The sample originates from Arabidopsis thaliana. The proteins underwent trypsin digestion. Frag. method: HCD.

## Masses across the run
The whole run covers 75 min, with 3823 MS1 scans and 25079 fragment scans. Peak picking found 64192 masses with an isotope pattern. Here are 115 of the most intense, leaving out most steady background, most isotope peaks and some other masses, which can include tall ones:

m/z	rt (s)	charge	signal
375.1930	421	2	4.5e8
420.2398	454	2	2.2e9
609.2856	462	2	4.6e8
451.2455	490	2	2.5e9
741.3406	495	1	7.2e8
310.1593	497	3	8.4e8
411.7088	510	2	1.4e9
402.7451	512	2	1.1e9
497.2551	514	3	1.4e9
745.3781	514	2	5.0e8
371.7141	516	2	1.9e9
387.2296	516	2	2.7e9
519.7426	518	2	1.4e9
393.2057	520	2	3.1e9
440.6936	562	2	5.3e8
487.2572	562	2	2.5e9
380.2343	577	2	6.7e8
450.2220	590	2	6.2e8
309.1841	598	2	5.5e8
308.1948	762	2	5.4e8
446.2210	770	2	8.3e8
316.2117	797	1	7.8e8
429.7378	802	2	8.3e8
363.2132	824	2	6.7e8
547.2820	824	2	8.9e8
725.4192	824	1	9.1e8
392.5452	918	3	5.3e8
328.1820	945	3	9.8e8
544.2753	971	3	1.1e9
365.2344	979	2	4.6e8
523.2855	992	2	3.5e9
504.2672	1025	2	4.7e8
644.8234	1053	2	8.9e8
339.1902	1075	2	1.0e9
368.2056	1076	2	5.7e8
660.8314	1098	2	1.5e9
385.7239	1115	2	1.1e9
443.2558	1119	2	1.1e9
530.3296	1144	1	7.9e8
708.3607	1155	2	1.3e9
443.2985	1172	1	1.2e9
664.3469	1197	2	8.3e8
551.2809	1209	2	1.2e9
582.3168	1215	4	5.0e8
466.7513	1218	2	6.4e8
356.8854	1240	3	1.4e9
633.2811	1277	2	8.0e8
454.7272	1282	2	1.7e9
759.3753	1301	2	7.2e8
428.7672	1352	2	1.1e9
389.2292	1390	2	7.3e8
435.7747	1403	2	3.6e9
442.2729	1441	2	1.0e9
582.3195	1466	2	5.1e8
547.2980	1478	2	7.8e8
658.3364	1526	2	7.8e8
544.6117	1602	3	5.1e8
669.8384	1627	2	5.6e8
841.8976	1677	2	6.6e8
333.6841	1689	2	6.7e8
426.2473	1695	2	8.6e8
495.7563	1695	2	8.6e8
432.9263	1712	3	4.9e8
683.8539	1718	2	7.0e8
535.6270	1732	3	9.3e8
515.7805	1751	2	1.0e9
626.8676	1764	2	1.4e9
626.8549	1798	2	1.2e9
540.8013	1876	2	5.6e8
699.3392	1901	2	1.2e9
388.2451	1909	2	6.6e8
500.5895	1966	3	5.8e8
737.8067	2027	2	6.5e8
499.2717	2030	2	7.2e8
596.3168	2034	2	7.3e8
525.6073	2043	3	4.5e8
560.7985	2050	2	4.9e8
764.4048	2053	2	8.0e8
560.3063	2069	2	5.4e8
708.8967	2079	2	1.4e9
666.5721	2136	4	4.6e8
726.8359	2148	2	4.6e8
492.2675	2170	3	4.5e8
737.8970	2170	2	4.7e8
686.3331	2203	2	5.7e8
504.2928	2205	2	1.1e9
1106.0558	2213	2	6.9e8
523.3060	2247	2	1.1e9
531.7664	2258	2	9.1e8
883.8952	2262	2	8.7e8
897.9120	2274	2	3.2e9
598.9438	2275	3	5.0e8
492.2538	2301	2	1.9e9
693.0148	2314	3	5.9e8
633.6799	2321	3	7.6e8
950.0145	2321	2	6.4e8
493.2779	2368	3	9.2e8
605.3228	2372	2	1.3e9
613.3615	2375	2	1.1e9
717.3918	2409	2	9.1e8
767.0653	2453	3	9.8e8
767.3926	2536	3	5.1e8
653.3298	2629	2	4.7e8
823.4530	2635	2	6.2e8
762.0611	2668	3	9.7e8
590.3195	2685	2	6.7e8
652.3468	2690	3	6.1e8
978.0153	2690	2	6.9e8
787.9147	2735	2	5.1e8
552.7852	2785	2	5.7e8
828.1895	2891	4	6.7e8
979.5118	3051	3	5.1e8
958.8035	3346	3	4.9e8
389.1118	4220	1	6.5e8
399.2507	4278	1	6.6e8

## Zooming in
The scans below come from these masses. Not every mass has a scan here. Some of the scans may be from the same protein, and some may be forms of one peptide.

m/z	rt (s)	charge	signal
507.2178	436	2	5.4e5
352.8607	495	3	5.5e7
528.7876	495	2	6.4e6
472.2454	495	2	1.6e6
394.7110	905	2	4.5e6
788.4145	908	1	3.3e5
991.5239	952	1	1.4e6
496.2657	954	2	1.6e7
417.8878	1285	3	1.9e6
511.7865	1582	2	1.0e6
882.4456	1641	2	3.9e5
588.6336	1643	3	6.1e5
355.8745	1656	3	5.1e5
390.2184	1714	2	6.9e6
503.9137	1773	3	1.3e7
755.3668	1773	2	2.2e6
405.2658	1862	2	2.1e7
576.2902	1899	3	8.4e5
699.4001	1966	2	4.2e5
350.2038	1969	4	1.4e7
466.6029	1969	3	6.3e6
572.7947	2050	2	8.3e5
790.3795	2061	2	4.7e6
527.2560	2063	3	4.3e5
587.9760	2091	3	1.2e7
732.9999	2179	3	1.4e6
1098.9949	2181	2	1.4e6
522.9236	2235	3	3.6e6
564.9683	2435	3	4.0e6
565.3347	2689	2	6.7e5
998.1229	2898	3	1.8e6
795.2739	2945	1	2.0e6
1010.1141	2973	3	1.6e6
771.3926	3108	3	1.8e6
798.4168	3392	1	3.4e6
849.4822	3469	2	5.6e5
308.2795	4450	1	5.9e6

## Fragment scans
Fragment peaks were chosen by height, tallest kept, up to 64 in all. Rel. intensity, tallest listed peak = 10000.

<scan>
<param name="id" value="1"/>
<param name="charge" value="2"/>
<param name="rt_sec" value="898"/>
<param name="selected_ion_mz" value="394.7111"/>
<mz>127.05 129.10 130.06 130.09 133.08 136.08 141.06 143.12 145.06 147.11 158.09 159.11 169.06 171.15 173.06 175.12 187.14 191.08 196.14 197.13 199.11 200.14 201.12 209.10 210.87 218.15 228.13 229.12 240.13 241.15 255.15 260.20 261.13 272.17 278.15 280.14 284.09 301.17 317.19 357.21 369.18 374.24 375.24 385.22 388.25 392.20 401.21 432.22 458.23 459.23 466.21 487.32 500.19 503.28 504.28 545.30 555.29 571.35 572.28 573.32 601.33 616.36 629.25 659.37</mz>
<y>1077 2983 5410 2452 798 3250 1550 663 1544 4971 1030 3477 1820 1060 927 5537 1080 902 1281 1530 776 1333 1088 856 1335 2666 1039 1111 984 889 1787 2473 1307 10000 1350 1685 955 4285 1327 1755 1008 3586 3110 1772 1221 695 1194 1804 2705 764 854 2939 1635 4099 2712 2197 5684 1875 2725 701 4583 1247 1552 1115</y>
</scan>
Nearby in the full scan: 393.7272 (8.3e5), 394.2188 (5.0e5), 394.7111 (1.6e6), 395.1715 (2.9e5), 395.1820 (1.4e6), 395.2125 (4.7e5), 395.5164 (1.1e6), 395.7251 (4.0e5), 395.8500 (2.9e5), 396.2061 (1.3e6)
Matched peaks: 147.11 y1 | 260.20 y2 | 374.24 y3 | 487.32 y4 | 659.37 y6 | 129.10 y1-H2O | 130.09 y1-NH3 | 357.21 y3-NH3 | 169.06 b2-H2O | 284.09 b3-H2O
Peptide candidates:
1) EGDLNLK (prob. 0.90)

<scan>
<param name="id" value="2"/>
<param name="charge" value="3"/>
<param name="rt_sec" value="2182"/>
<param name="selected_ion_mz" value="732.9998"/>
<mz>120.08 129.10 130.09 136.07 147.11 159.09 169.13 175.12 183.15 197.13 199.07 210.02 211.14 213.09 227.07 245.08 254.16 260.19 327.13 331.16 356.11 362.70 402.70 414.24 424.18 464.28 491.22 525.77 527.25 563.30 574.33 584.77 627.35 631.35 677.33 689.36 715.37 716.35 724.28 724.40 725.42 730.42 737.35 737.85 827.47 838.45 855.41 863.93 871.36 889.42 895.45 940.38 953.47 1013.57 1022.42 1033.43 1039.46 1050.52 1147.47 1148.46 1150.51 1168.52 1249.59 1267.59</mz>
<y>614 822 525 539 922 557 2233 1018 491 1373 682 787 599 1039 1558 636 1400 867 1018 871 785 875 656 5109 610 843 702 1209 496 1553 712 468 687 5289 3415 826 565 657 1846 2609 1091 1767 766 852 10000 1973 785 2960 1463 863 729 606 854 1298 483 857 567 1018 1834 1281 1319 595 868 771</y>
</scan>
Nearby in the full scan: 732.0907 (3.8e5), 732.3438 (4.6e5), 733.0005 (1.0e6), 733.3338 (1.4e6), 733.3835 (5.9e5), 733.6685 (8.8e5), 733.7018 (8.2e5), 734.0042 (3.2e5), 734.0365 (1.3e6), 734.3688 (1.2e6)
Matched peaks: 147.11 y1 | 260.19 y2 | 464.28 y4 | 627.35 y5 | 724.40 y6 | 362.70 y6^2 | 838.45 y7 | 953.47 y8 | 1050.52 y9 | 525.77 y9^2 | 737.35 y13^2 | 863.93 y15^2 | 227.07 b2 | 356.11 b3 | 724.28 b6 | 1033.43 b9 | 1147.47 b10 | 129.10 y1-H2O | 130.09 y1-NH3 | 855.41 y15-NH3^2 | 199.07 a2 | 327.13 int. PDN | 424.18 int. PPDN | 563.30 int. PRPPD | 677.33 int. PRPPDN | 120.08 immonium F | 136.07 immonium Y | 737.85 y13^2+i
Peptide candidates:
1) [Gln->pyro-Glu]-QDEDPRPPDNPDNPYGFLK (prob. 0.99)

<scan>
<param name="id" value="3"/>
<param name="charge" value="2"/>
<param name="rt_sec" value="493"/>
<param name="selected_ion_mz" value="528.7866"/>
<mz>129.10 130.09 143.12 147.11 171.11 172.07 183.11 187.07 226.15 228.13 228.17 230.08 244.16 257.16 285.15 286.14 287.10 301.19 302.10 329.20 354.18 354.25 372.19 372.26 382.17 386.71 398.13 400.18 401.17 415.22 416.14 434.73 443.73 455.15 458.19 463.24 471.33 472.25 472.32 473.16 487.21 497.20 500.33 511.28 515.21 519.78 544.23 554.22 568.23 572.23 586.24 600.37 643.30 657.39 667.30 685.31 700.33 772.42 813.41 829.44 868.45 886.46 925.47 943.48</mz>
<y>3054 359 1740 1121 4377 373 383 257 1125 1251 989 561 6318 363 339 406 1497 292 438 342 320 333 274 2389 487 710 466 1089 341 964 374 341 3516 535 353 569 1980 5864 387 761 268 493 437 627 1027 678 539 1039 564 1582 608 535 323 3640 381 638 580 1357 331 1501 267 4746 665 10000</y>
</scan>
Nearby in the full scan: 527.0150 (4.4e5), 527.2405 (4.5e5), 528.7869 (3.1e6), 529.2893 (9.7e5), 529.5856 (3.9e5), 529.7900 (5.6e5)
Matched peaks: 147.11 y1 | 244.16 y2 | 372.26 y3 | 471.33 y4 | 600.37 y5 | 657.39 y6 | 329.20 y6^2 | 772.42 y7 | 386.71 y7^2 | 829.44 y8 | 415.22 y8^2 | 886.46 y9 | 443.73 y9^2 | 943.48 y10 | 472.25 y10^2 | 171.11 b2 | 228.13 b3 | 285.15 b4 | 400.18 b5 | 586.24 b7 | 685.31 b8 | 813.41 b9 | 129.10 y1-H2O | 130.09 y1-NH3 | 226.15 y2-H2O | 354.25 y3-H2O | 868.45 y9-H2O | 434.73 y9-H2O^2 | 925.47 y10-H2O | 463.24 y10-H2O^2 | 382.17 b5-H2O | 568.23 b7-H2O | 667.30 b8-H2O | 143.12 a2 | 257.16 a4 | 372.19 a5 | 519.78 precursor-H2O^2 | 172.07 int. GGG | 187.07 int. GE | 228.17 int. VK | 230.08 int. GGD | 286.14 int. GEV | 287.10 int. GGGD | 302.10 int. DGE | 401.17 int. DGEV
Peptide candidates:
1) LGGGDGEVKPK (prob. 0.99)

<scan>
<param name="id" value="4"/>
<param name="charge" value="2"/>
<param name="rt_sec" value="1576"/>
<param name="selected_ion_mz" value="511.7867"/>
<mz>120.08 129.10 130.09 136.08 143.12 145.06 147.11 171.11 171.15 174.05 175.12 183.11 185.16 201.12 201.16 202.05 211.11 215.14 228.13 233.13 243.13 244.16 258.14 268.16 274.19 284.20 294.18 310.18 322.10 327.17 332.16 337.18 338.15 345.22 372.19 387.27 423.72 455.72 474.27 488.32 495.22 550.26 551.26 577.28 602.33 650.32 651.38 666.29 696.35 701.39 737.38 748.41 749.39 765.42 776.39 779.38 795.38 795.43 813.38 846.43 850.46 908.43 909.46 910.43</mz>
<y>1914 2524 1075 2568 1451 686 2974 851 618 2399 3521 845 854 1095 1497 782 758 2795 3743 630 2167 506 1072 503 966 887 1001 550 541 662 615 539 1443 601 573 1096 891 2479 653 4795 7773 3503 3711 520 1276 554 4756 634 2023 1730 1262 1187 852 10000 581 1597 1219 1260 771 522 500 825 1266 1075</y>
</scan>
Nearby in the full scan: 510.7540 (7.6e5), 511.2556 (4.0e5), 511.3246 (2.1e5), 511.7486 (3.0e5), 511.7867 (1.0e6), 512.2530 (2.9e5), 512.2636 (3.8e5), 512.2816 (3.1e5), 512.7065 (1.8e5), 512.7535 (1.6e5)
Matched peaks: 175.12 y1 | 274.19 y2 | 387.27 y3 | 488.32 y4 | 651.38 y5 | 765.42 y6 | 145.06 b2 | 258.14 b3 | 372.19 b4 | 749.39 b7 | 136.08 immonium Y
Peptide candidates:
1) SGINYTIVR (prob. 0.99)

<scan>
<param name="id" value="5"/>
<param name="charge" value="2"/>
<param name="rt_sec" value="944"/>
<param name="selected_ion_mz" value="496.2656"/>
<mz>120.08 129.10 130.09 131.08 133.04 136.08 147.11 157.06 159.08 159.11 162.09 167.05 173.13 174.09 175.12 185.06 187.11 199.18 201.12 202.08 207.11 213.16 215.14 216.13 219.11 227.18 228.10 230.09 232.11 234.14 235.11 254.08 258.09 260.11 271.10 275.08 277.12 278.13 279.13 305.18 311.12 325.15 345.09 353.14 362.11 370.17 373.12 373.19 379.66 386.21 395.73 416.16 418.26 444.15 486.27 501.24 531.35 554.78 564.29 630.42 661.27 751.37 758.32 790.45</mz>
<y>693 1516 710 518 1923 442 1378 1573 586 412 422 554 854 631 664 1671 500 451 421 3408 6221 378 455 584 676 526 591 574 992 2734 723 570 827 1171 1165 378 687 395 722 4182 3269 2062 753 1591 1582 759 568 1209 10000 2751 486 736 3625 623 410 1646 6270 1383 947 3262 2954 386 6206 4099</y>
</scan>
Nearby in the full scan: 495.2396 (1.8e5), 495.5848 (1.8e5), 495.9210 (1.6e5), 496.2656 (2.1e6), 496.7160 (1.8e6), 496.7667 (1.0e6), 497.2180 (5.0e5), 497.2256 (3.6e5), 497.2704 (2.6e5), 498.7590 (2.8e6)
Matched peaks: 147.11 y1 | 234.14 y2 | 305.18 y3 | 418.26 y4 | 531.35 y5 | 630.42 y6 | 790.45 y7 | 395.73 y7^2 | 202.08 b2 | 362.11 b3 | 129.10 y1-H2O | 130.09 y1-NH3 | 216.13 y2-H2O | 201.12 y4-NH3^2 | 185.06 b2-NH3 | 345.09 b3-NH3 | 444.15 b4-NH3 | 174.09 a2 | 373.19 int. C[Carbamidomethyl]VI | 486.27 int. C[Carbamidomethyl]VII | 133.04 immonium C(cam)
Peptide candidates:
1) SNC[Carbamidomethyl]VIIASK (prob. 0.99)

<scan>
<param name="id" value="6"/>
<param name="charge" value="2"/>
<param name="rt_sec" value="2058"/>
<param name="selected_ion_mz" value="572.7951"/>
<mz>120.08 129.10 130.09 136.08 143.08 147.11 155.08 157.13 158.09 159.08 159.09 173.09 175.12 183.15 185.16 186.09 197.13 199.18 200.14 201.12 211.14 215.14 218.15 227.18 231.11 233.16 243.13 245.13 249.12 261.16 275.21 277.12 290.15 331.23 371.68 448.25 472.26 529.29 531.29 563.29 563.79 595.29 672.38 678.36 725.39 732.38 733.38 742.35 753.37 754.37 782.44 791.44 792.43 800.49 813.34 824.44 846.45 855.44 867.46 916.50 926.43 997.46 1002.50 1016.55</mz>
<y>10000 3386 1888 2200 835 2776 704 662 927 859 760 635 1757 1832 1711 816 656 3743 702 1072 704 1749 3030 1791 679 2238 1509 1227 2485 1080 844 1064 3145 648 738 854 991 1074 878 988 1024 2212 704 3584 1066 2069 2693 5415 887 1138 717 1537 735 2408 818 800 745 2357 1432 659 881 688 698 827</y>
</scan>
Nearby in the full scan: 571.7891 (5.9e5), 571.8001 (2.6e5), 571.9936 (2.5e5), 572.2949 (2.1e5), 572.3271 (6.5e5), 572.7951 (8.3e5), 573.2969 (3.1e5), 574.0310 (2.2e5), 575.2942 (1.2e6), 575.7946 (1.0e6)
Matched peaks: 175.12 y1 | 448.25 y4 | 595.29 y5 | 742.35 y6 | 371.68 y6^2 | 855.44 y7 | 1002.50 y8 | 143.08 b2 | 290.15 b3 | 158.09 y1-NH3 | 531.29 y5-CH4SO | 678.36 y6-CH4SO | 791.44 y7-CH4SO | 563.79 precursor-H2O^2 | 120.08 immonium F
Peptide candidates:
1) AAFLFM[Oxidation]TTAR (prob. 0.99)

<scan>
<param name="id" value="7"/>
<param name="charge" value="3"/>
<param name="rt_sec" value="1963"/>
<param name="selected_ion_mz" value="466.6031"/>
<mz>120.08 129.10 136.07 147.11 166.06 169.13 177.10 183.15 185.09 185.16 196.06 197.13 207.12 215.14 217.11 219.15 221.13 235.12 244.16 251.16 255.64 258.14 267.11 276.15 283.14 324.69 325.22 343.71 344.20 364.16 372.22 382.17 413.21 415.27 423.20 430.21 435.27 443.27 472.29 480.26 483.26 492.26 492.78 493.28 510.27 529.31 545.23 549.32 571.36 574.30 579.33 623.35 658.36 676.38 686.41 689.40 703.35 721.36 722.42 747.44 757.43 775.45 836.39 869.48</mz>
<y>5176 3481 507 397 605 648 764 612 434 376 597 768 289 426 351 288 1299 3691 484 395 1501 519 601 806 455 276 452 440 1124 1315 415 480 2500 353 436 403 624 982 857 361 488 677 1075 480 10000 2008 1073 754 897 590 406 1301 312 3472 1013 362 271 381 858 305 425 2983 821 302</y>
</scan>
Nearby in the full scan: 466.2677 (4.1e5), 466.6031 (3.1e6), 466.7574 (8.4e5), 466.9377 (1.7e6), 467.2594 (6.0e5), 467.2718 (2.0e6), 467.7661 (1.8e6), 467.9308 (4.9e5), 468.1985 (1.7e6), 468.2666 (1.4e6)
Matched peaks: 147.11 y1 | 276.15 y2 | 413.21 y3 | 510.27 y4 | 255.64 y4^2 | 623.35 y5 | 722.42 y6 | 869.48 y7 | 529.31 b5 | 676.38 b6 | 775.45 b7 | 129.10 y1-H2O | 258.14 y2-H2O | 492.26 y4-H2O | 658.36 b6-H2O | 757.43 b7-H2O | 177.10 a2 | 169.13 int. PV-CO | 197.13 int. PV | 207.12 int. PH-CO | 235.12 int. PH | 267.11 int. HE | 325.22 int. KPV | 344.20 int. PVF | 364.16 int. PHE | 443.27 int. PVFV | 472.29 int. FKPV | 120.08 immonium F
Peptide candidates:
1) GFKPVFVIPHEK (prob. 0.99)

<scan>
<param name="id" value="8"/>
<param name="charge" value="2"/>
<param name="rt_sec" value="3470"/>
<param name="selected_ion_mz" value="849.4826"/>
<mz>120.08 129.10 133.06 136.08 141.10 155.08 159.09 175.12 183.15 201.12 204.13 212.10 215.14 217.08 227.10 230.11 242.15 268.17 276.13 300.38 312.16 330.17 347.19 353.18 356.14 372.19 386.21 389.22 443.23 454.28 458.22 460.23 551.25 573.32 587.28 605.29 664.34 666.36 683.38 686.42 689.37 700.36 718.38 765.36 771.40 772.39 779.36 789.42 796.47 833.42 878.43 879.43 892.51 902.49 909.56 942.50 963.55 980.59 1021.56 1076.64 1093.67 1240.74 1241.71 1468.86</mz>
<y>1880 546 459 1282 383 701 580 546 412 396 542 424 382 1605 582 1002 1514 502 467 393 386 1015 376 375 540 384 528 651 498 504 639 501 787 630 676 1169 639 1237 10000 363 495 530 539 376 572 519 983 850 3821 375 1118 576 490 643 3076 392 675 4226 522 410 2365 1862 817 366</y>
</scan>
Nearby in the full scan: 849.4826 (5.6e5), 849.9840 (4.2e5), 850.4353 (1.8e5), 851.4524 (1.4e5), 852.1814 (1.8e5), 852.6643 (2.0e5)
Matched peaks: 133.06 y1 | 230.11 y2 | 386.21 y3 | 683.38 y6 | 796.47 y7 | 909.56 y8 | 980.59 y9 | 1093.67 y10 | 1240.74 y11 | 217.08 b2 | 330.17 b3 | 458.22 b4 | 605.29 b5 | 718.38 b6 | 789.42 b7 | 1468.86 b13 | 212.10 y2-H2O | 666.36 y6-NH3 | 1076.64 y10-NH3 | 312.16 b3-H2O | 587.28 b5-H2O | 700.36 b6-H2O | 771.40 b7-H2O | 772.39 b7-NH3 | 201.12 int. SL | 242.15 int. LQ | 276.13 int. QF | 389.22 int. LQF | 454.28 int. PSLR | 120.08 immonium F
Peptide candidates:
1) SELQFLALLPSLRPN (prob. 0.99)

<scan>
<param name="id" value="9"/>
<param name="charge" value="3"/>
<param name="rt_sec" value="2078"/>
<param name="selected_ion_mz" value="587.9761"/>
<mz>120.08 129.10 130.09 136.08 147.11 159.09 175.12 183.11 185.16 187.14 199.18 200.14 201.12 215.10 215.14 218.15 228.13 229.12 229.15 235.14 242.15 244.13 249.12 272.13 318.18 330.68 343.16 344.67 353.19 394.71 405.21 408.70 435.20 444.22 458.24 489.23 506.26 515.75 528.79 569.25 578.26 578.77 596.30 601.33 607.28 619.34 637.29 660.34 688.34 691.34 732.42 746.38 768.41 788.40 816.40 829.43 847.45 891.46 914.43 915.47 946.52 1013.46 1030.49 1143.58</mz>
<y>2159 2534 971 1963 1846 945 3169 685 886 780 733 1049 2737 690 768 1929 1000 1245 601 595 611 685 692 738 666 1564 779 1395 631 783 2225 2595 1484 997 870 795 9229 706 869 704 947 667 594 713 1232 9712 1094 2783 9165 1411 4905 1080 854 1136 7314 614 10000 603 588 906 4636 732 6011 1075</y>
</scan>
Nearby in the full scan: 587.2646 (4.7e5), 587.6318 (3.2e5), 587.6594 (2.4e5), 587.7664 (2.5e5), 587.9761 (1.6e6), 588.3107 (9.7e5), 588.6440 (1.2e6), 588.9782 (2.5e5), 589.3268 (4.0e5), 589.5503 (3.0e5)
Matched peaks: 175.12 y1 | 405.21 y3 | 506.26 y4 | 619.34 y5 | 732.42 y6 | 847.45 y7 | 946.52 y8 | 272.13 b2 | 435.20 b3 | 688.34 b6 | 344.67 b6^2 | 816.40 b7 | 408.70 b7^2 | 915.47 b8 | 458.24 b8^2 | 1030.49 b9 | 515.75 b9^2 | 1143.58 b10 | 489.23 y4-NH3 | 601.33 y5-H2O | 829.43 y7-H2O | 528.79 y9-H2O^2 | 1013.46 b9-NH3 | 660.34 a6 | 788.40 a7 | 187.14 int. LT-CO | 200.14 int. VQ-CO | 201.12 int. DI-CO | 215.10 int. VD | 215.14 int. LT | 228.13 int. VQ | 229.12 int. DI | 343.16 int. QVD | 596.30 int. PGVQVD | 136.08 immonium Y
Peptide candidates:
1) DRYPGVQVDILTTER (prob. 0.99)

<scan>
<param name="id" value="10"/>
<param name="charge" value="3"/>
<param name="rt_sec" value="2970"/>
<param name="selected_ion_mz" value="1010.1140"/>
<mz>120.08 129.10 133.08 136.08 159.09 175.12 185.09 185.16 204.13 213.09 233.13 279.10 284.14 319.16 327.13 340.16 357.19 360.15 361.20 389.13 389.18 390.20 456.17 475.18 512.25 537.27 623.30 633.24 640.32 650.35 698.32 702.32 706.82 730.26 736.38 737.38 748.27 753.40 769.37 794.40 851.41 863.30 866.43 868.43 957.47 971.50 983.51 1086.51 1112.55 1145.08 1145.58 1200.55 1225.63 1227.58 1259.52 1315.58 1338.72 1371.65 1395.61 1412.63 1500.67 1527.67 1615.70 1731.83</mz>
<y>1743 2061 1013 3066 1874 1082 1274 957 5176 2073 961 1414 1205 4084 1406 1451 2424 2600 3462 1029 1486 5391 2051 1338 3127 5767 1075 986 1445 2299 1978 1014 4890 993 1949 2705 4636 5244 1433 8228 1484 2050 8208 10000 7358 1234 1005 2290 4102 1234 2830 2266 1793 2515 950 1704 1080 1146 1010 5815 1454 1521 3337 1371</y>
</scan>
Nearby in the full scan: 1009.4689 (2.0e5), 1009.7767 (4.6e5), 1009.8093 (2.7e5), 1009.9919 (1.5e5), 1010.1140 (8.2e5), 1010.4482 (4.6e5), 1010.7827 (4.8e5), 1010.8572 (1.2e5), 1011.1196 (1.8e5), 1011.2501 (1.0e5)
Matched peaks: 204.13 y2 | 319.16 y3 | 390.20 y4 | 537.27 y5 | 650.35 y6 | 737.38 y7 | 794.40 y8 | 957.47 y9 | 1086.51 y10 | 1200.55 y11 | 1315.58 y12 | 1412.63 y13 | 706.82 y13^2 | 1527.67 y14 | 357.19 b3 | 640.32 b5 | 753.40 b6 | 868.43 b7 | 1112.55 b9 | 1227.58 b10 | 1500.67 b13 | 1615.70 b14 | 129.10 y1-H2O | 1395.61 y13-NH3 | 340.16 b3-NH3 | 736.38 b6-NH3 | 851.41 b7-NH3 | 185.09 int. DP-CO | 213.09 int. DP | 284.14 int. PW | 327.13 int. PDN | 360.15 int. DPF | 389.13 int. DSGE | 456.17 int. PDNE | 475.18 int. DPFD | 512.25 int. PWLD | 120.08 immonium F | 136.08 immonium Y | 159.09 immonium W
Peptide candidates:
1) KNNPWLDPFDSGEDPDNEYGSLFADGK with an M+1 precursor (prob. 0.99)

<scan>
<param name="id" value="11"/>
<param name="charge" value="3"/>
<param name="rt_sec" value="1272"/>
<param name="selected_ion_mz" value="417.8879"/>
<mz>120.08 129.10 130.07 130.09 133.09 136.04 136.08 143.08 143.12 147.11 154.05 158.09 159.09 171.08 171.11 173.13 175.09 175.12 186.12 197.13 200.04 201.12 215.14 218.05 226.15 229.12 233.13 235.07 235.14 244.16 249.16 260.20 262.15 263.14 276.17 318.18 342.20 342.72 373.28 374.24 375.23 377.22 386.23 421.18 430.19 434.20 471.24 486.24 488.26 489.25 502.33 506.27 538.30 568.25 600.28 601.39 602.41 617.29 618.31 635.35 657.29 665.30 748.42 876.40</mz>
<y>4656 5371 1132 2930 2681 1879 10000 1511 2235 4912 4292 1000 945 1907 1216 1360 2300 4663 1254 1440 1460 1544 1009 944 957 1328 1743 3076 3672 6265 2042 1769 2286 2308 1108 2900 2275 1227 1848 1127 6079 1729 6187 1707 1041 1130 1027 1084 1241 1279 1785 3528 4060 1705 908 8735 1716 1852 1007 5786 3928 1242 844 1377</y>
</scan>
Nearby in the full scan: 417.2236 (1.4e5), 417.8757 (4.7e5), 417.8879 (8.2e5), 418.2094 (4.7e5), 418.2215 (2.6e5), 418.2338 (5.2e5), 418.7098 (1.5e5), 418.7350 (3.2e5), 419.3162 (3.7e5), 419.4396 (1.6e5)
Matched peaks: 175.12 y1 | 262.15 y2 | 375.23 y3 | 538.30 y4 | 635.35 y5 | 318.18 y5^2 | 158.09 b2^2 | 489.25 b4 | 471.24 b4-H2O | 600.28 b5-NH3 | 136.08 immonium Y | 159.09 immonium W
Peptide candidates:
1) KWSSQPYLSR (prob. 0.99)

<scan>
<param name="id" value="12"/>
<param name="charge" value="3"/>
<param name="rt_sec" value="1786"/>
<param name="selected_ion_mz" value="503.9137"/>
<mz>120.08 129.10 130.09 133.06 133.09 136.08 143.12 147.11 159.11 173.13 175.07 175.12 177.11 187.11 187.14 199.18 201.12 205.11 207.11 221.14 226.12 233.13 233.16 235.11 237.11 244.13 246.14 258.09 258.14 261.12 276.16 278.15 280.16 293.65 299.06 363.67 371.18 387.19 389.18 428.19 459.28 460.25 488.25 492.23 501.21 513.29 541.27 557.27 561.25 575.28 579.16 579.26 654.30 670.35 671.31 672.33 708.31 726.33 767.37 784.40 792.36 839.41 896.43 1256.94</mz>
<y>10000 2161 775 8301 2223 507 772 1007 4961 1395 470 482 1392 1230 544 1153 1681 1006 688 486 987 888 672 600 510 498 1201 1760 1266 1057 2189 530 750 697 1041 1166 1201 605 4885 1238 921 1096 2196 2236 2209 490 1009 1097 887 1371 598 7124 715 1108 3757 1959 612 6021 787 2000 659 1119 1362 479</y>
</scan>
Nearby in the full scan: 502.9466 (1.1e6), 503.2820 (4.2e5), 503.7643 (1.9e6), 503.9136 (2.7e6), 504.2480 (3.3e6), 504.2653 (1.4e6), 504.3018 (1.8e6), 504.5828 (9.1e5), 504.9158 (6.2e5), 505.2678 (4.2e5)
Matched peaks: 147.11 y1 | 276.16 y2 | 492.23 y4 | 579.26 y5 | 726.33 y6 | 363.67 y6^2 | 839.41 y7 | 896.43 y8 | 244.13 b2 | 501.21 b4 | 671.31 b6 | 784.40 b7 | 129.10 y1-H2O | 130.09 y1-NH3 | 258.14 y2-H2O | 387.19 y3-H2O | 561.25 y5-H2O | 226.12 b2-H2O | 654.30 b6-NH3 | 767.37 b7-NH3 | 175.07 int. SS | 207.11 int. FS-CO | 235.11 int. FS | 258.09 int. PC[Carbamidomethyl] | 371.18 int. PC[Carbamidomethyl]I | 428.19 int. PC[Carbamidomethyl]IG | 120.08 immonium F
Peptide candidates:
1) DKPC[Carbamidomethyl]IGLFSSEEK (prob. 0.99)

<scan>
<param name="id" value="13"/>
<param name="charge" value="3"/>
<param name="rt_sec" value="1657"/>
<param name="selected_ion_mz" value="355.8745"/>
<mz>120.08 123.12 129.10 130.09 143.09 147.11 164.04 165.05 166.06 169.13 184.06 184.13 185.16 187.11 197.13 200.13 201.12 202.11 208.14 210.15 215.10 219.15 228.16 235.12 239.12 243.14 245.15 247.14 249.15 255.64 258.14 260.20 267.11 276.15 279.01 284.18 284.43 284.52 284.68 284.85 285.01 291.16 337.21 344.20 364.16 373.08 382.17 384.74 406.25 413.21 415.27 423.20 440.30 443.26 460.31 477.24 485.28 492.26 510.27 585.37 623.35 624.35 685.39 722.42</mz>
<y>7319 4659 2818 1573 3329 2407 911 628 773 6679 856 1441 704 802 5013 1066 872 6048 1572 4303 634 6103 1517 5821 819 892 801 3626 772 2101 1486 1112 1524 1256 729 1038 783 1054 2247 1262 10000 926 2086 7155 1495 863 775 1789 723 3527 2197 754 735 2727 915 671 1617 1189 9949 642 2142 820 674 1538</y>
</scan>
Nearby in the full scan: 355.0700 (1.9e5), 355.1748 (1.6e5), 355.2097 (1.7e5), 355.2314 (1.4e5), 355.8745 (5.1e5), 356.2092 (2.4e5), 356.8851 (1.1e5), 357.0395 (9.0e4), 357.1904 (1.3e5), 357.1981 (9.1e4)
Compared with scan 7, the neutral mass is about 332.19 Da lighter. The peaks in common include scan 7's y1, y2, y3, y4, y4^2, y5 and y6. Moved by the same mass: that scan's b5 to 197.13 (b2 here), b6 to 344.20 (b3 here), b7 to 443.26 (b4 here).
Matched peaks: 147.11 y1 | 276.15 y2 | 413.21 y3 | 510.27 y4 | 255.64 y4^2 | 623.35 y5 | 722.42 y6 | 197.13 b2 | 344.20 b3 | 443.26 b4 | 129.10 y1-H2O | 130.09 y1-NH3 | 258.14 y2-H2O | 492.26 y4-H2O | 169.13 a2 | 415.27 a4 | 364.16 int. PHE | 120.08 immonium F
Peptide candidates:
1) PVFVIPHEK (prob. 0.99)

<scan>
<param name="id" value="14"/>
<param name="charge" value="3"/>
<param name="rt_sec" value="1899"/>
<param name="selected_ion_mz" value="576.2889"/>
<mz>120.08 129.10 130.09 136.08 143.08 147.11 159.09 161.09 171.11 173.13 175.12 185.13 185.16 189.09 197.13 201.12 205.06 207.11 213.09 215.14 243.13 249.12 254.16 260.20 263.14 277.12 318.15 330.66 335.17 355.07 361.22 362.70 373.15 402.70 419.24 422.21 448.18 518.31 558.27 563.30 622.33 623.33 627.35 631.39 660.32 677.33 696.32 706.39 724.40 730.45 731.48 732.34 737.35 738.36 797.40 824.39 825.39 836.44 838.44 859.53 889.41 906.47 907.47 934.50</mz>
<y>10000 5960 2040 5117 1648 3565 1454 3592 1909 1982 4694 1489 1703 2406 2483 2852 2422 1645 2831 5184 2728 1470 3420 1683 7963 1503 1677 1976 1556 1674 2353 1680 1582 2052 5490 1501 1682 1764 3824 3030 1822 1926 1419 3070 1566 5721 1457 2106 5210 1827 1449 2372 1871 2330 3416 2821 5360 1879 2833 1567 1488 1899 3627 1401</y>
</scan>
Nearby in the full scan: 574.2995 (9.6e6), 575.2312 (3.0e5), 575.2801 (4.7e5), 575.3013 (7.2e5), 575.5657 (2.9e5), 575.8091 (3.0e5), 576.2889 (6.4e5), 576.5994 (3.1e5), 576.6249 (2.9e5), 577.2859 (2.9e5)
Against scan 2, the neutral mass is about 470.13 Da lighter. Recurring here: that scan's y1, y2, y5, y6, y6^2, y7 and y13^2. Moved by the same mass: scan 2's b9 to 563.30 (b5 here), b10 to 677.33 (b6 here).
Matched peaks: 147.11 y1 | 260.20 y2 | 627.35 y5 | 724.40 y6 | 362.70 y6^2 | 838.44 y7 | 737.35 y13^2 | 254.16 b2 | 563.30 b5 | 677.33 b6 | 889.41 b8 | 129.10 y1-H2O | 130.09 y1-NH3 | 660.32 b6-NH3 | 330.66 b6-NH3^2 | 318.15 int. PYG | 120.08 immonium F | 136.08 immonium Y
Peptide candidates:
1) PRPPDNPDNPYGFLK (prob. 0.99)

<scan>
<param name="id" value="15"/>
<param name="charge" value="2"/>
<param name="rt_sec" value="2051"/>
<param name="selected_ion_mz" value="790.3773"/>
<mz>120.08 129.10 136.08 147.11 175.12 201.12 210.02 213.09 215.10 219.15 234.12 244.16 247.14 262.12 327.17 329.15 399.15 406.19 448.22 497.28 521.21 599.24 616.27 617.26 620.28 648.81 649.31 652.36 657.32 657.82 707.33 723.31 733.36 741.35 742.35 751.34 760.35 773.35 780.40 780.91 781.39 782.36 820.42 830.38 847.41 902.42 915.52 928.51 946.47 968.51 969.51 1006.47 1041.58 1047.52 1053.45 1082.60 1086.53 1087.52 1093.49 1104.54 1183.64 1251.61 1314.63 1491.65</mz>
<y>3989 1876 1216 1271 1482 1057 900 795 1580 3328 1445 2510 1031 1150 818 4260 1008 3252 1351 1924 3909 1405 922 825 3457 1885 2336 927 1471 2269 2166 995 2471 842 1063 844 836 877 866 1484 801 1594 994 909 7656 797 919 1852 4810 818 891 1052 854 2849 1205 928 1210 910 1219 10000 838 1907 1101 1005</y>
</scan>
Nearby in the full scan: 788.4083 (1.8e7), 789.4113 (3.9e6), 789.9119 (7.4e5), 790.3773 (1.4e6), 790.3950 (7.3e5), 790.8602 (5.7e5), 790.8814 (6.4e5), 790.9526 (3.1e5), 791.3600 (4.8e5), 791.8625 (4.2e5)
Matched peaks: 175.12 y1 | 406.19 y3 | 521.21 y4 | 620.28 y5 | 946.47 y8 | 1047.52 y9 | 1104.54 y10 | 1251.61 y11 | 215.10 b2 | 329.15 b3 | 1086.53 y10-H2O | 1087.52 y10-NH3 | 616.27 b6-H2O | 617.26 b6-NH3 | 201.12 int. TV | 234.12 int. NF-CO | 262.12 int. NF | 120.08 immonium F
Peptide candidates:
1) VDNFGTVNLVDAC[Carbamidomethyl]R (prob. 0.99)

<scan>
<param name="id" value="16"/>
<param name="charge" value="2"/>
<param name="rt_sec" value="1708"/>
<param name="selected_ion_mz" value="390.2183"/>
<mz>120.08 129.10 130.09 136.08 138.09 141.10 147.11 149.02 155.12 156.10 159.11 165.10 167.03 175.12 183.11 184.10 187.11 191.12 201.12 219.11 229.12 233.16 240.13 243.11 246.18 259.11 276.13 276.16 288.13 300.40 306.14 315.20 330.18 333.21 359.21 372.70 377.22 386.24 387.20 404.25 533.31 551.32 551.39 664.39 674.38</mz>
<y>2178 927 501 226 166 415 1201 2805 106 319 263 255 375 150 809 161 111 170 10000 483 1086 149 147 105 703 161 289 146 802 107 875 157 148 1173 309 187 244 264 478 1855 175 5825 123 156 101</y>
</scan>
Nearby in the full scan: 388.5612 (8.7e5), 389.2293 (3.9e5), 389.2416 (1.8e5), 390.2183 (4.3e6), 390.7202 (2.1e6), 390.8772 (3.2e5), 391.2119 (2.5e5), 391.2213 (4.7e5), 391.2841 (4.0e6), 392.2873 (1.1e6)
Matched peaks: 147.11 y1 | 246.18 y2 | 333.21 y3 | 404.25 y4 | 551.32 y5 | 276.16 y5^2 | 229.12 b2 | 129.10 y1-H2O | 130.09 y1-NH3 | 315.20 y3-H2O | 386.24 y4-H2O | 533.31 y5-H2O | 201.12 a2 | 159.11 int. SV-CO | 187.11 int. SV | 191.12 int. FA-CO | 219.11 int. FA | 288.13 int. FAS-H2O | 306.14 int. FAS | 120.08 immonium F
Peptide candidates:
1) DLFASVK (prob. 0.99)

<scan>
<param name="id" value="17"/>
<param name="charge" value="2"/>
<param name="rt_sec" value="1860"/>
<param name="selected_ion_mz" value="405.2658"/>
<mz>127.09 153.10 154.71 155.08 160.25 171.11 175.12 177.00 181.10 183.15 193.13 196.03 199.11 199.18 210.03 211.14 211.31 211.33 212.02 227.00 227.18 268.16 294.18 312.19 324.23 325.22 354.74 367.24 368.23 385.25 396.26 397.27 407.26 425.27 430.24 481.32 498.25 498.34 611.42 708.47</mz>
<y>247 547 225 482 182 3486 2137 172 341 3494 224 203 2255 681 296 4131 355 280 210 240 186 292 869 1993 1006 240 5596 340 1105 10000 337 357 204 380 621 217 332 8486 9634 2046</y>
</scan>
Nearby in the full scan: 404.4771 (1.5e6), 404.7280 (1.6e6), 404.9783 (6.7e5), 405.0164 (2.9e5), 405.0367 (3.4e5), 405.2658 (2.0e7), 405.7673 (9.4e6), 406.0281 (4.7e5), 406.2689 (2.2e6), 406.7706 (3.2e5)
Matched peaks: 175.12 y1 | 385.25 y3 | 498.34 y4 | 611.42 y5 | 708.47 y6 | 354.74 y6^2 | 199.11 b2 | 312.19 b3 | 425.27 b4 | 367.24 y3-H2O | 368.23 y3-NH3 | 181.10 b2-H2O | 294.18 b3-H2O | 407.26 b4-H2O | 171.11 a2 | 396.26 precursor-H2O^2 | 183.15 int. PL-CO | 199.18 int. LL-CO | 211.14 int. PL | 227.18 int. LL | 324.23 int. PLL
Peptide candidates:
1) TPLLPLR (prob. 0.99)

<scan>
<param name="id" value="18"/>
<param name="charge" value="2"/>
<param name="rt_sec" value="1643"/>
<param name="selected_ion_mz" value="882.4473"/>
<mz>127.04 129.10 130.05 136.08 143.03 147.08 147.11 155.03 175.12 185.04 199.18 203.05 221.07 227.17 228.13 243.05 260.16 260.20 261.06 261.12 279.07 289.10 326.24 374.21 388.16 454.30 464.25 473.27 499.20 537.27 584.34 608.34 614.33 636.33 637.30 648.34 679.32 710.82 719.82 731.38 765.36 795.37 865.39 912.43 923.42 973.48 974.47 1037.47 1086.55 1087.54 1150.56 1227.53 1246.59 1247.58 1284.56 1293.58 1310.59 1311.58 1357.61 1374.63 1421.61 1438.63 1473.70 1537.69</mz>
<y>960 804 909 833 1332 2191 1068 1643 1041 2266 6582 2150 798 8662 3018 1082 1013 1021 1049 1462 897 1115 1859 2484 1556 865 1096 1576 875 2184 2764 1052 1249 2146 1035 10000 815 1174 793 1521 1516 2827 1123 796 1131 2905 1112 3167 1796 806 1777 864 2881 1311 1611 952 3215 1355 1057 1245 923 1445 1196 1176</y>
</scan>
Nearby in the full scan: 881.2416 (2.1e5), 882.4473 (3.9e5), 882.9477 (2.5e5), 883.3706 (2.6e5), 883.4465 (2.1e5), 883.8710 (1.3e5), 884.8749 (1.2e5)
Matched peaks: 147.11 y1 | 260.20 y2 | 464.25 y4 | 648.34 y6 | 795.37 y7 | 923.42 y8 | 1037.47 y9 | 1150.56 y10 | 1310.59 y11 | 1438.63 y12 | 719.82 y12^2 | 1537.69 y13 | 227.17 b2 | 326.24 b3 | 454.30 b4 | 614.33 b5 | 129.10 y1-H2O | 584.34 y6-CH4SO | 731.38 y7-CH4SO | 973.48 y9-CH4SO | 1246.59 y11-CH4SO | 1293.58 y11-NH3 | 1421.61 y12-NH3 | 710.82 y12-H2O^2 | 199.18 a2 | 228.13 int. VQ | 261.12 int. M[Oxidation]I | 289.10 int. QC[Carbamidomethyl] | 388.16 int. VQC[Carbamidomethyl]
Peptide candidates:
1) IIVQC[Carbamidomethyl]LNQM[Oxidation]PSGM[Oxidation]IK (prob. 0.99)

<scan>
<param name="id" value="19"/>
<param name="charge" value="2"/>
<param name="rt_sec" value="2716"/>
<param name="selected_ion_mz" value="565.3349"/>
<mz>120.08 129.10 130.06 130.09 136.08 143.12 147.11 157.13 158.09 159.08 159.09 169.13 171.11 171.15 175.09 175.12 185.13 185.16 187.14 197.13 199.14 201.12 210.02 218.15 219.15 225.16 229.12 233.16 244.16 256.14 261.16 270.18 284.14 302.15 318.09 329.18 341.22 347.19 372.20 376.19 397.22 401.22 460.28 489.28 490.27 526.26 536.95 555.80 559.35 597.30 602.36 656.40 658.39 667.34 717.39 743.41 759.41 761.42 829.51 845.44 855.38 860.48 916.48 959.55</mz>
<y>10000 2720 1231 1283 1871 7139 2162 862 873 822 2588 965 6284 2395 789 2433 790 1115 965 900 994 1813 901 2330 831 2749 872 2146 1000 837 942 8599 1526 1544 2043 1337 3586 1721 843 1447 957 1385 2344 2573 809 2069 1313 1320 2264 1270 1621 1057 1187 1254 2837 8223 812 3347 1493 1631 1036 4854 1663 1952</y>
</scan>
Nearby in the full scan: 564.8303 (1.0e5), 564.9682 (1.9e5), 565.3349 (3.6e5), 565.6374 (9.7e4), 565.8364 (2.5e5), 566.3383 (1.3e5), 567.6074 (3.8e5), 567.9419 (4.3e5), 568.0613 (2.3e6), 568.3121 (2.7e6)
Matched peaks: 147.11 y1 | 218.15 y2 | 347.19 y3 | 460.28 y4 | 559.35 y5 | 761.42 y6 | 860.48 y7 | 959.55 y8 | 171.11 b2 | 270.18 b3 | 129.10 y1-H2O | 130.09 y1-NH3 | 201.12 y2-NH3 | 329.18 y3-H2O | 743.41 y6-H2O | 372.20 y6-H2O^2 | 143.12 a2 | 171.15 int. VV-CO | 199.14 int. VV | 302.15 int. VW[Oxidation] | 159.09 immonium W | 219.15 y2+i
Peptide candidates:
1) GLVVW[Oxidation]VLEAK (prob. 0.90)

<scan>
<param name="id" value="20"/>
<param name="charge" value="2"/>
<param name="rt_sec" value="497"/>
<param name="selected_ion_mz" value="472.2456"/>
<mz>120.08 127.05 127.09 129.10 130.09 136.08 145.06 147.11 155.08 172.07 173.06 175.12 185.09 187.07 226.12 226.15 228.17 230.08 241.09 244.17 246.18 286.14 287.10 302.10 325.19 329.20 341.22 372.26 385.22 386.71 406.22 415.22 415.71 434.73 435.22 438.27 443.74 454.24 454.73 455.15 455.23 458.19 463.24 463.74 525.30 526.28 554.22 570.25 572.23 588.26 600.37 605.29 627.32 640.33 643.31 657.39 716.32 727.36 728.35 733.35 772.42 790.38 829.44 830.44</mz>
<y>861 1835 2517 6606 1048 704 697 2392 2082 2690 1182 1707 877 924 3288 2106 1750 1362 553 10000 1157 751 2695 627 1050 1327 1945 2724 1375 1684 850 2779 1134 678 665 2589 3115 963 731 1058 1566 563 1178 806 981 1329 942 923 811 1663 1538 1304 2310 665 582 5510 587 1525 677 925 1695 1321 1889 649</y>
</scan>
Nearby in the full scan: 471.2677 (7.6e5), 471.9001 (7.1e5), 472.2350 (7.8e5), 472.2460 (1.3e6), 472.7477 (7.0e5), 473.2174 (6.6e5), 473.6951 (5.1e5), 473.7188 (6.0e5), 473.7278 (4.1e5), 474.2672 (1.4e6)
Compared with scan 3, this peptide measures about 113.08 Da lighter. The two peak together, so the shorter may have broken off the longer in the ion source. The peaks in common include scan 3's y5, y6, y6^2, y7, y7^2, y8, y8^2 and y9^2. Moved by the same mass: that scan's b4 to 172.07 (b3 here), b5 to 287.10 (b4 here), b8 to 572.23 (b7 here).
Matched peaks: 147.11 y1 | 244.17 y2 | 372.26 y3 | 600.37 y5 | 657.39 y6 | 329.20 y6^2 | 772.42 y7 | 386.71 y7^2 | 829.44 y8 | 415.22 y8^2 | 443.74 y9^2 | 172.07 b3 | 287.10 b4 | 572.23 b7 | 129.10 y1-H2O | 130.09 y1-NH3 | 226.15 y2-H2O | 406.22 y8-H2O^2 | 434.73 y9-H2O^2 | 435.22 y9-NH3^2 | 455.15 b6-H2O | 554.22 b7-H2O | 463.24 precursor-H2O^2 | 463.74 precursor-NH3^2 | 145.06 int. GD-CO | 173.06 int. GD | 187.07 int. GE | 228.17 int. VK | 230.08 int. GGD | 286.14 int. GEV | 302.10 int. DGE
Peptide candidates:
1) GGGDGEVKPK (prob. 0.99)

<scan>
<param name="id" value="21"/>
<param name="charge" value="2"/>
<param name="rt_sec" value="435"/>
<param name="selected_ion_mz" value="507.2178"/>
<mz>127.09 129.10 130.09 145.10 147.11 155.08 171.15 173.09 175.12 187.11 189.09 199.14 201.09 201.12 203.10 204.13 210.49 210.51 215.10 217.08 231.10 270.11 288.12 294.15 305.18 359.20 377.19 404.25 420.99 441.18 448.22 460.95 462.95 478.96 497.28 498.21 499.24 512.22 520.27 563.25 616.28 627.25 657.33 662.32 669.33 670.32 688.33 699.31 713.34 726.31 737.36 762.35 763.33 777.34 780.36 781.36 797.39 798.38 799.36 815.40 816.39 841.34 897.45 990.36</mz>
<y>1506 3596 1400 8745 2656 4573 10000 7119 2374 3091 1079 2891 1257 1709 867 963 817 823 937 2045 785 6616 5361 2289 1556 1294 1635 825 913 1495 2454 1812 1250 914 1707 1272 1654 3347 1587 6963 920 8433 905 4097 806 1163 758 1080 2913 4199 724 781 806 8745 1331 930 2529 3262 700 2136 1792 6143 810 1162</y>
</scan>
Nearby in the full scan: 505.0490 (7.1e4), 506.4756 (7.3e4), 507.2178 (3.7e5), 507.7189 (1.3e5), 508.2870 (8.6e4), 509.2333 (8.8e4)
Matched peaks: 147.11 y1 | 294.15 y2 | 441.18 y3 | 512.22 y4 | 627.25 y5 | 726.31 y6 | 841.34 y7 | 173.09 b2 | 288.12 b3 | 129.10 y1-H2O | 130.09 y1-NH3 | 377.19 y3-CH4SO | 448.22 y4-CH4SO | 563.25 y5-CH4SO | 662.32 y6-CH4SO | 777.34 y7-CH4SO | 155.08 b2-H2O | 270.11 b3-H2O | 145.10 a2 | 498.21 precursor-H2O^2
Peptide candidates:
1) ATDVDAM[Oxidation]M[Oxidation]K (prob. 0.99)

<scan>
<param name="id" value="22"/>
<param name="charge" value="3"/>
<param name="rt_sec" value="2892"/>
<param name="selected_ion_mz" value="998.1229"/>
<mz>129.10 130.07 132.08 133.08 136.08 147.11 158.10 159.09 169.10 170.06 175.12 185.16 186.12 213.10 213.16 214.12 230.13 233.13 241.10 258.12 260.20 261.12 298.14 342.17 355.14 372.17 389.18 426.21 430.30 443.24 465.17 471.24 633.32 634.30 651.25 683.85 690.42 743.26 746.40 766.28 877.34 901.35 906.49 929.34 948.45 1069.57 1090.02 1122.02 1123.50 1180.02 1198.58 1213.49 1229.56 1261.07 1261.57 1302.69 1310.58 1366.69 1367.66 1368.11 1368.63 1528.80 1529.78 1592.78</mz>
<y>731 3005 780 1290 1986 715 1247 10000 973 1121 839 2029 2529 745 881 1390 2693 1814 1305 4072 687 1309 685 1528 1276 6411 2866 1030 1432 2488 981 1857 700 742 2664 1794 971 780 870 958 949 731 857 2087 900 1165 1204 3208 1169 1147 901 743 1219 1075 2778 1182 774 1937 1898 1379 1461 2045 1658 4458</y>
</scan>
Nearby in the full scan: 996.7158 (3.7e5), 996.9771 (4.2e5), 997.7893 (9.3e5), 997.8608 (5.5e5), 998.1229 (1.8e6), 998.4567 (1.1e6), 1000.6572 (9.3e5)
Matched peaks: 147.11 y1 | 260.20 y2 | 430.30 y4 | 690.42 y6 | 906.49 y8 | 1069.57 y9 | 1198.58 y10 | 1366.69 y12 | 683.85 y12^2 | 1592.78 y14 | 1122.02 y19^2 | 1261.07 y21^2 | 1310.58 y22^2 | 258.12 b2 | 372.17 b3 | 471.24 b4 | 634.30 b5 | 1213.49 b10 | 129.10 y1-H2O | 1302.69 y12-CH4SO | 1090.02 y19-CH4SO^2 | 355.14 b3-NH3 | 230.13 a2 | 443.24 a4 | 169.10 int. PA | 186.12 int. NV-CO | 214.12 int. NV | 298.14 int. EPA | 465.17 int. PDDH | 651.25 int. PDDHW | 136.08 immonium Y | 159.09 immonium W | 1261.57 y21^2+i
Peptide candidates:
1) WANVYDPDDHWPEPAEYTDM[Oxidation]IGLLK with an M+1 precursor (prob. 0.99)

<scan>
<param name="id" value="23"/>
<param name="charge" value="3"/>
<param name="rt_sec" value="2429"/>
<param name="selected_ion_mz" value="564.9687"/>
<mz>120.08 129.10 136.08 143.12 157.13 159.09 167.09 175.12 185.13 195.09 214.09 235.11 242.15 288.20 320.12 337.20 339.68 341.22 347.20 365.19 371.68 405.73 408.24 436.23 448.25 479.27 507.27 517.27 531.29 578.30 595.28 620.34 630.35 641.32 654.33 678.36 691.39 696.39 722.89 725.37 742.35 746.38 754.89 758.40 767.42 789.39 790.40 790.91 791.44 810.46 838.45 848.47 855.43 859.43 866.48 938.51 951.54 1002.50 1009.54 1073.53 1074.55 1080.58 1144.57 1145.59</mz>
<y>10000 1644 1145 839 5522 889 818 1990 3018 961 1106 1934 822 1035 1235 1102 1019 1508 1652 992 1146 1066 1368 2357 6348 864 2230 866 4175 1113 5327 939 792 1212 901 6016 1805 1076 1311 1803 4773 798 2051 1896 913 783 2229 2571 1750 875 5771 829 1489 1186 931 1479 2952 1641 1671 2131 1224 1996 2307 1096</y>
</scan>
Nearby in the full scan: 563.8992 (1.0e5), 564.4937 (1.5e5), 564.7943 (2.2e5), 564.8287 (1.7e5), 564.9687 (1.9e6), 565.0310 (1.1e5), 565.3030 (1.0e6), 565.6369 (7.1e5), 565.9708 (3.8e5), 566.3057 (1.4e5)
Against scan 6, this peptide measures about 548.31 Da heavier. Recurring here: that scan's y1, y4, y5, y6, y6^2, y7 and y8. Shifted by that mass: that scan's b2 to 691.39 (b8 here), b3 to 838.45 (b9 here).
Matched peaks: 175.12 y1 | 347.20 y3 | 448.25 y4 | 595.28 y5 | 742.35 y6 | 371.68 y6^2 | 855.43 y7 | 1002.50 y8 | 1073.53 y9 | 1144.57 y10 | 641.32 y11^2 | 754.89 y14^2 | 790.40 y15^2 | 185.13 b2 | 242.15 b3 | 691.39 b8 | 838.45 b9 | 951.54 b10 | 531.29 y5-CH4SO | 678.36 y6-CH4SO | 339.68 y6-CH4SO^2 | 791.44 y7-CH4SO | 938.51 y8-CH4SO | 1009.54 y9-CH4SO | 1080.58 y10-CH4SO | 722.89 y14-CH4SO^2 | 758.40 y15-CH4SO^2 | 157.13 a2 | 810.46 a9 | 167.09 int. GH-CO | 195.09 int. GH | 365.19 int. GLGH | 120.08 immonium F | 790.91 y15^2+i
Peptide candidates:
1) LAGLGHAAFLFM[Oxidation]TTAR (prob. 0.99)

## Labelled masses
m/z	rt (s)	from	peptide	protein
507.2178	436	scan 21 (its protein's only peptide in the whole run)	ATDVDAM[Oxidation]M[Oxidation]K	At1g24360 (rests on one peptide)
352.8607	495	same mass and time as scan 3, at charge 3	LGGGDGEVKPK	Expressed protein (Q9SJ31)
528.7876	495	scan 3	LGGGDGEVKPK	Expressed protein (Q9SJ31)
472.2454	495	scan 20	GGGDGEVKPK	Expressed protein (Q9SJ31)
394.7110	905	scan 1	EGDLNLK	-
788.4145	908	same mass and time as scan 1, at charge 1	EGDLNLK	-
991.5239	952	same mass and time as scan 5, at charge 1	SNC[Carbamidomethyl]VIIASK	PNSB1
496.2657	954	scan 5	SNC[Carbamidomethyl]VIIASK	PNSB1
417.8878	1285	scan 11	KWSSQPYLSR	hypothetical protein (A0A5S9X0A3)
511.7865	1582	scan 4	SGINYTIVR	At2g34460
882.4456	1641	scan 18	IIVQC[Carbamidomethyl]LNQM[Oxidation]PSGM[Oxidation]IK	NAD7
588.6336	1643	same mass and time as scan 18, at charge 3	IIVQC[Carbamidomethyl]LNQM[Oxidation]PSGM[Oxidation]IK	NAD7
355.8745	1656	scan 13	PVFVIPHEK	PNSB1
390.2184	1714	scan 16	DLFASVK	At2g34460
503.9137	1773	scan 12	DKPC[Carbamidomethyl]IGLFSSEEK	PNSB1
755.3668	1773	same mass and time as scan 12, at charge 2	DKPC[Carbamidomethyl]IGLFSSEEK	PNSB1
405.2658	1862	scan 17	TPLLPLR	PNSB1 (or a close relative)
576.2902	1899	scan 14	PRPPDNPDNPYGFLK	PNSB1
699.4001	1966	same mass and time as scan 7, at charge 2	GFKPVFVIPHEK	PNSB1
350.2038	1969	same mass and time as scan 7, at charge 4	GFKPVFVIPHEK	PNSB1
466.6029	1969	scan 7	GFKPVFVIPHEK	PNSB1
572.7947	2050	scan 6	AAFLFM[Oxidation]TTAR	PNSB1
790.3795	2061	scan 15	VDNFGTVNLVDAC[Carbamidomethyl]R	At2g34460
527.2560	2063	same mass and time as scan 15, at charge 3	VDNFGTVNLVDAC[Carbamidomethyl]R	At2g34460
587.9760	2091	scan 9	DRYPGVQVDILTTER	PNSB1
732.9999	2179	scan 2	[Gln->pyro-Glu]-QDEDPRPPDNPDNPYGFLK	PNSB1
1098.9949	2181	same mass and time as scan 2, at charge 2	[Gln->pyro-Glu]-QDEDPRPPDNPDNPYGFLK	PNSB1
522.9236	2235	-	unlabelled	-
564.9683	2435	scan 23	LAGLGHAAFLFM[Oxidation]TTAR	PNSB1
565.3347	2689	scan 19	GLVVW[Oxidation]VLEAK	ndhN
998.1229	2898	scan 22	WANVYDPDDHWPEPAEYTDM[Oxidation]IGLLK with an M+1 precursor	PNSB1
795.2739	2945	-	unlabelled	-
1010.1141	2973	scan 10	KNNPWLDPFDSGEDPDNEYGSLFADGK with an M+1 precursor	PNSB1
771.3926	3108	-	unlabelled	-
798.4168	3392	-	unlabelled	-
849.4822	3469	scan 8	SELQFLALLPSLRPN	ndhN
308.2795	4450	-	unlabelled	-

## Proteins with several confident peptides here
- Scans 2, 5, 6, 7, 9, 10, 12, 13, 14, 17, 22 and 23: 12 peptides of Photosynthetic NDH subunit of subcomplex B 1, chloroplastic (PNSB1, Q9S9N6). These scans cover residues 50-95, 141-155, 168-192, 204-219, 274-280, 343-354, 403-415 and 427-435 of its 461 residues. 1 of the peptides could also come from a close relative.
- Scans 3 and 20: 2 peptides of Expressed protein (At2g05310, Q9SJ31). These scans cover residues 54-64 of its 125 residues.
- Scans 4, 15 and 16: 3 peptides of Uncharacterized protein At2g34460, chloroplastic (At2g34460, Q8H124). These scans cover residues 136-149, 200-208 and 272-278 of its 280 residues.
- Scans 8 and 19: 2 peptides of NAD(P)H-quinone oxidoreductase subunit N, chloroplastic (ndhN, Q9LVM2). These scans cover residues 153-162 and 167-181 of its 209 residues.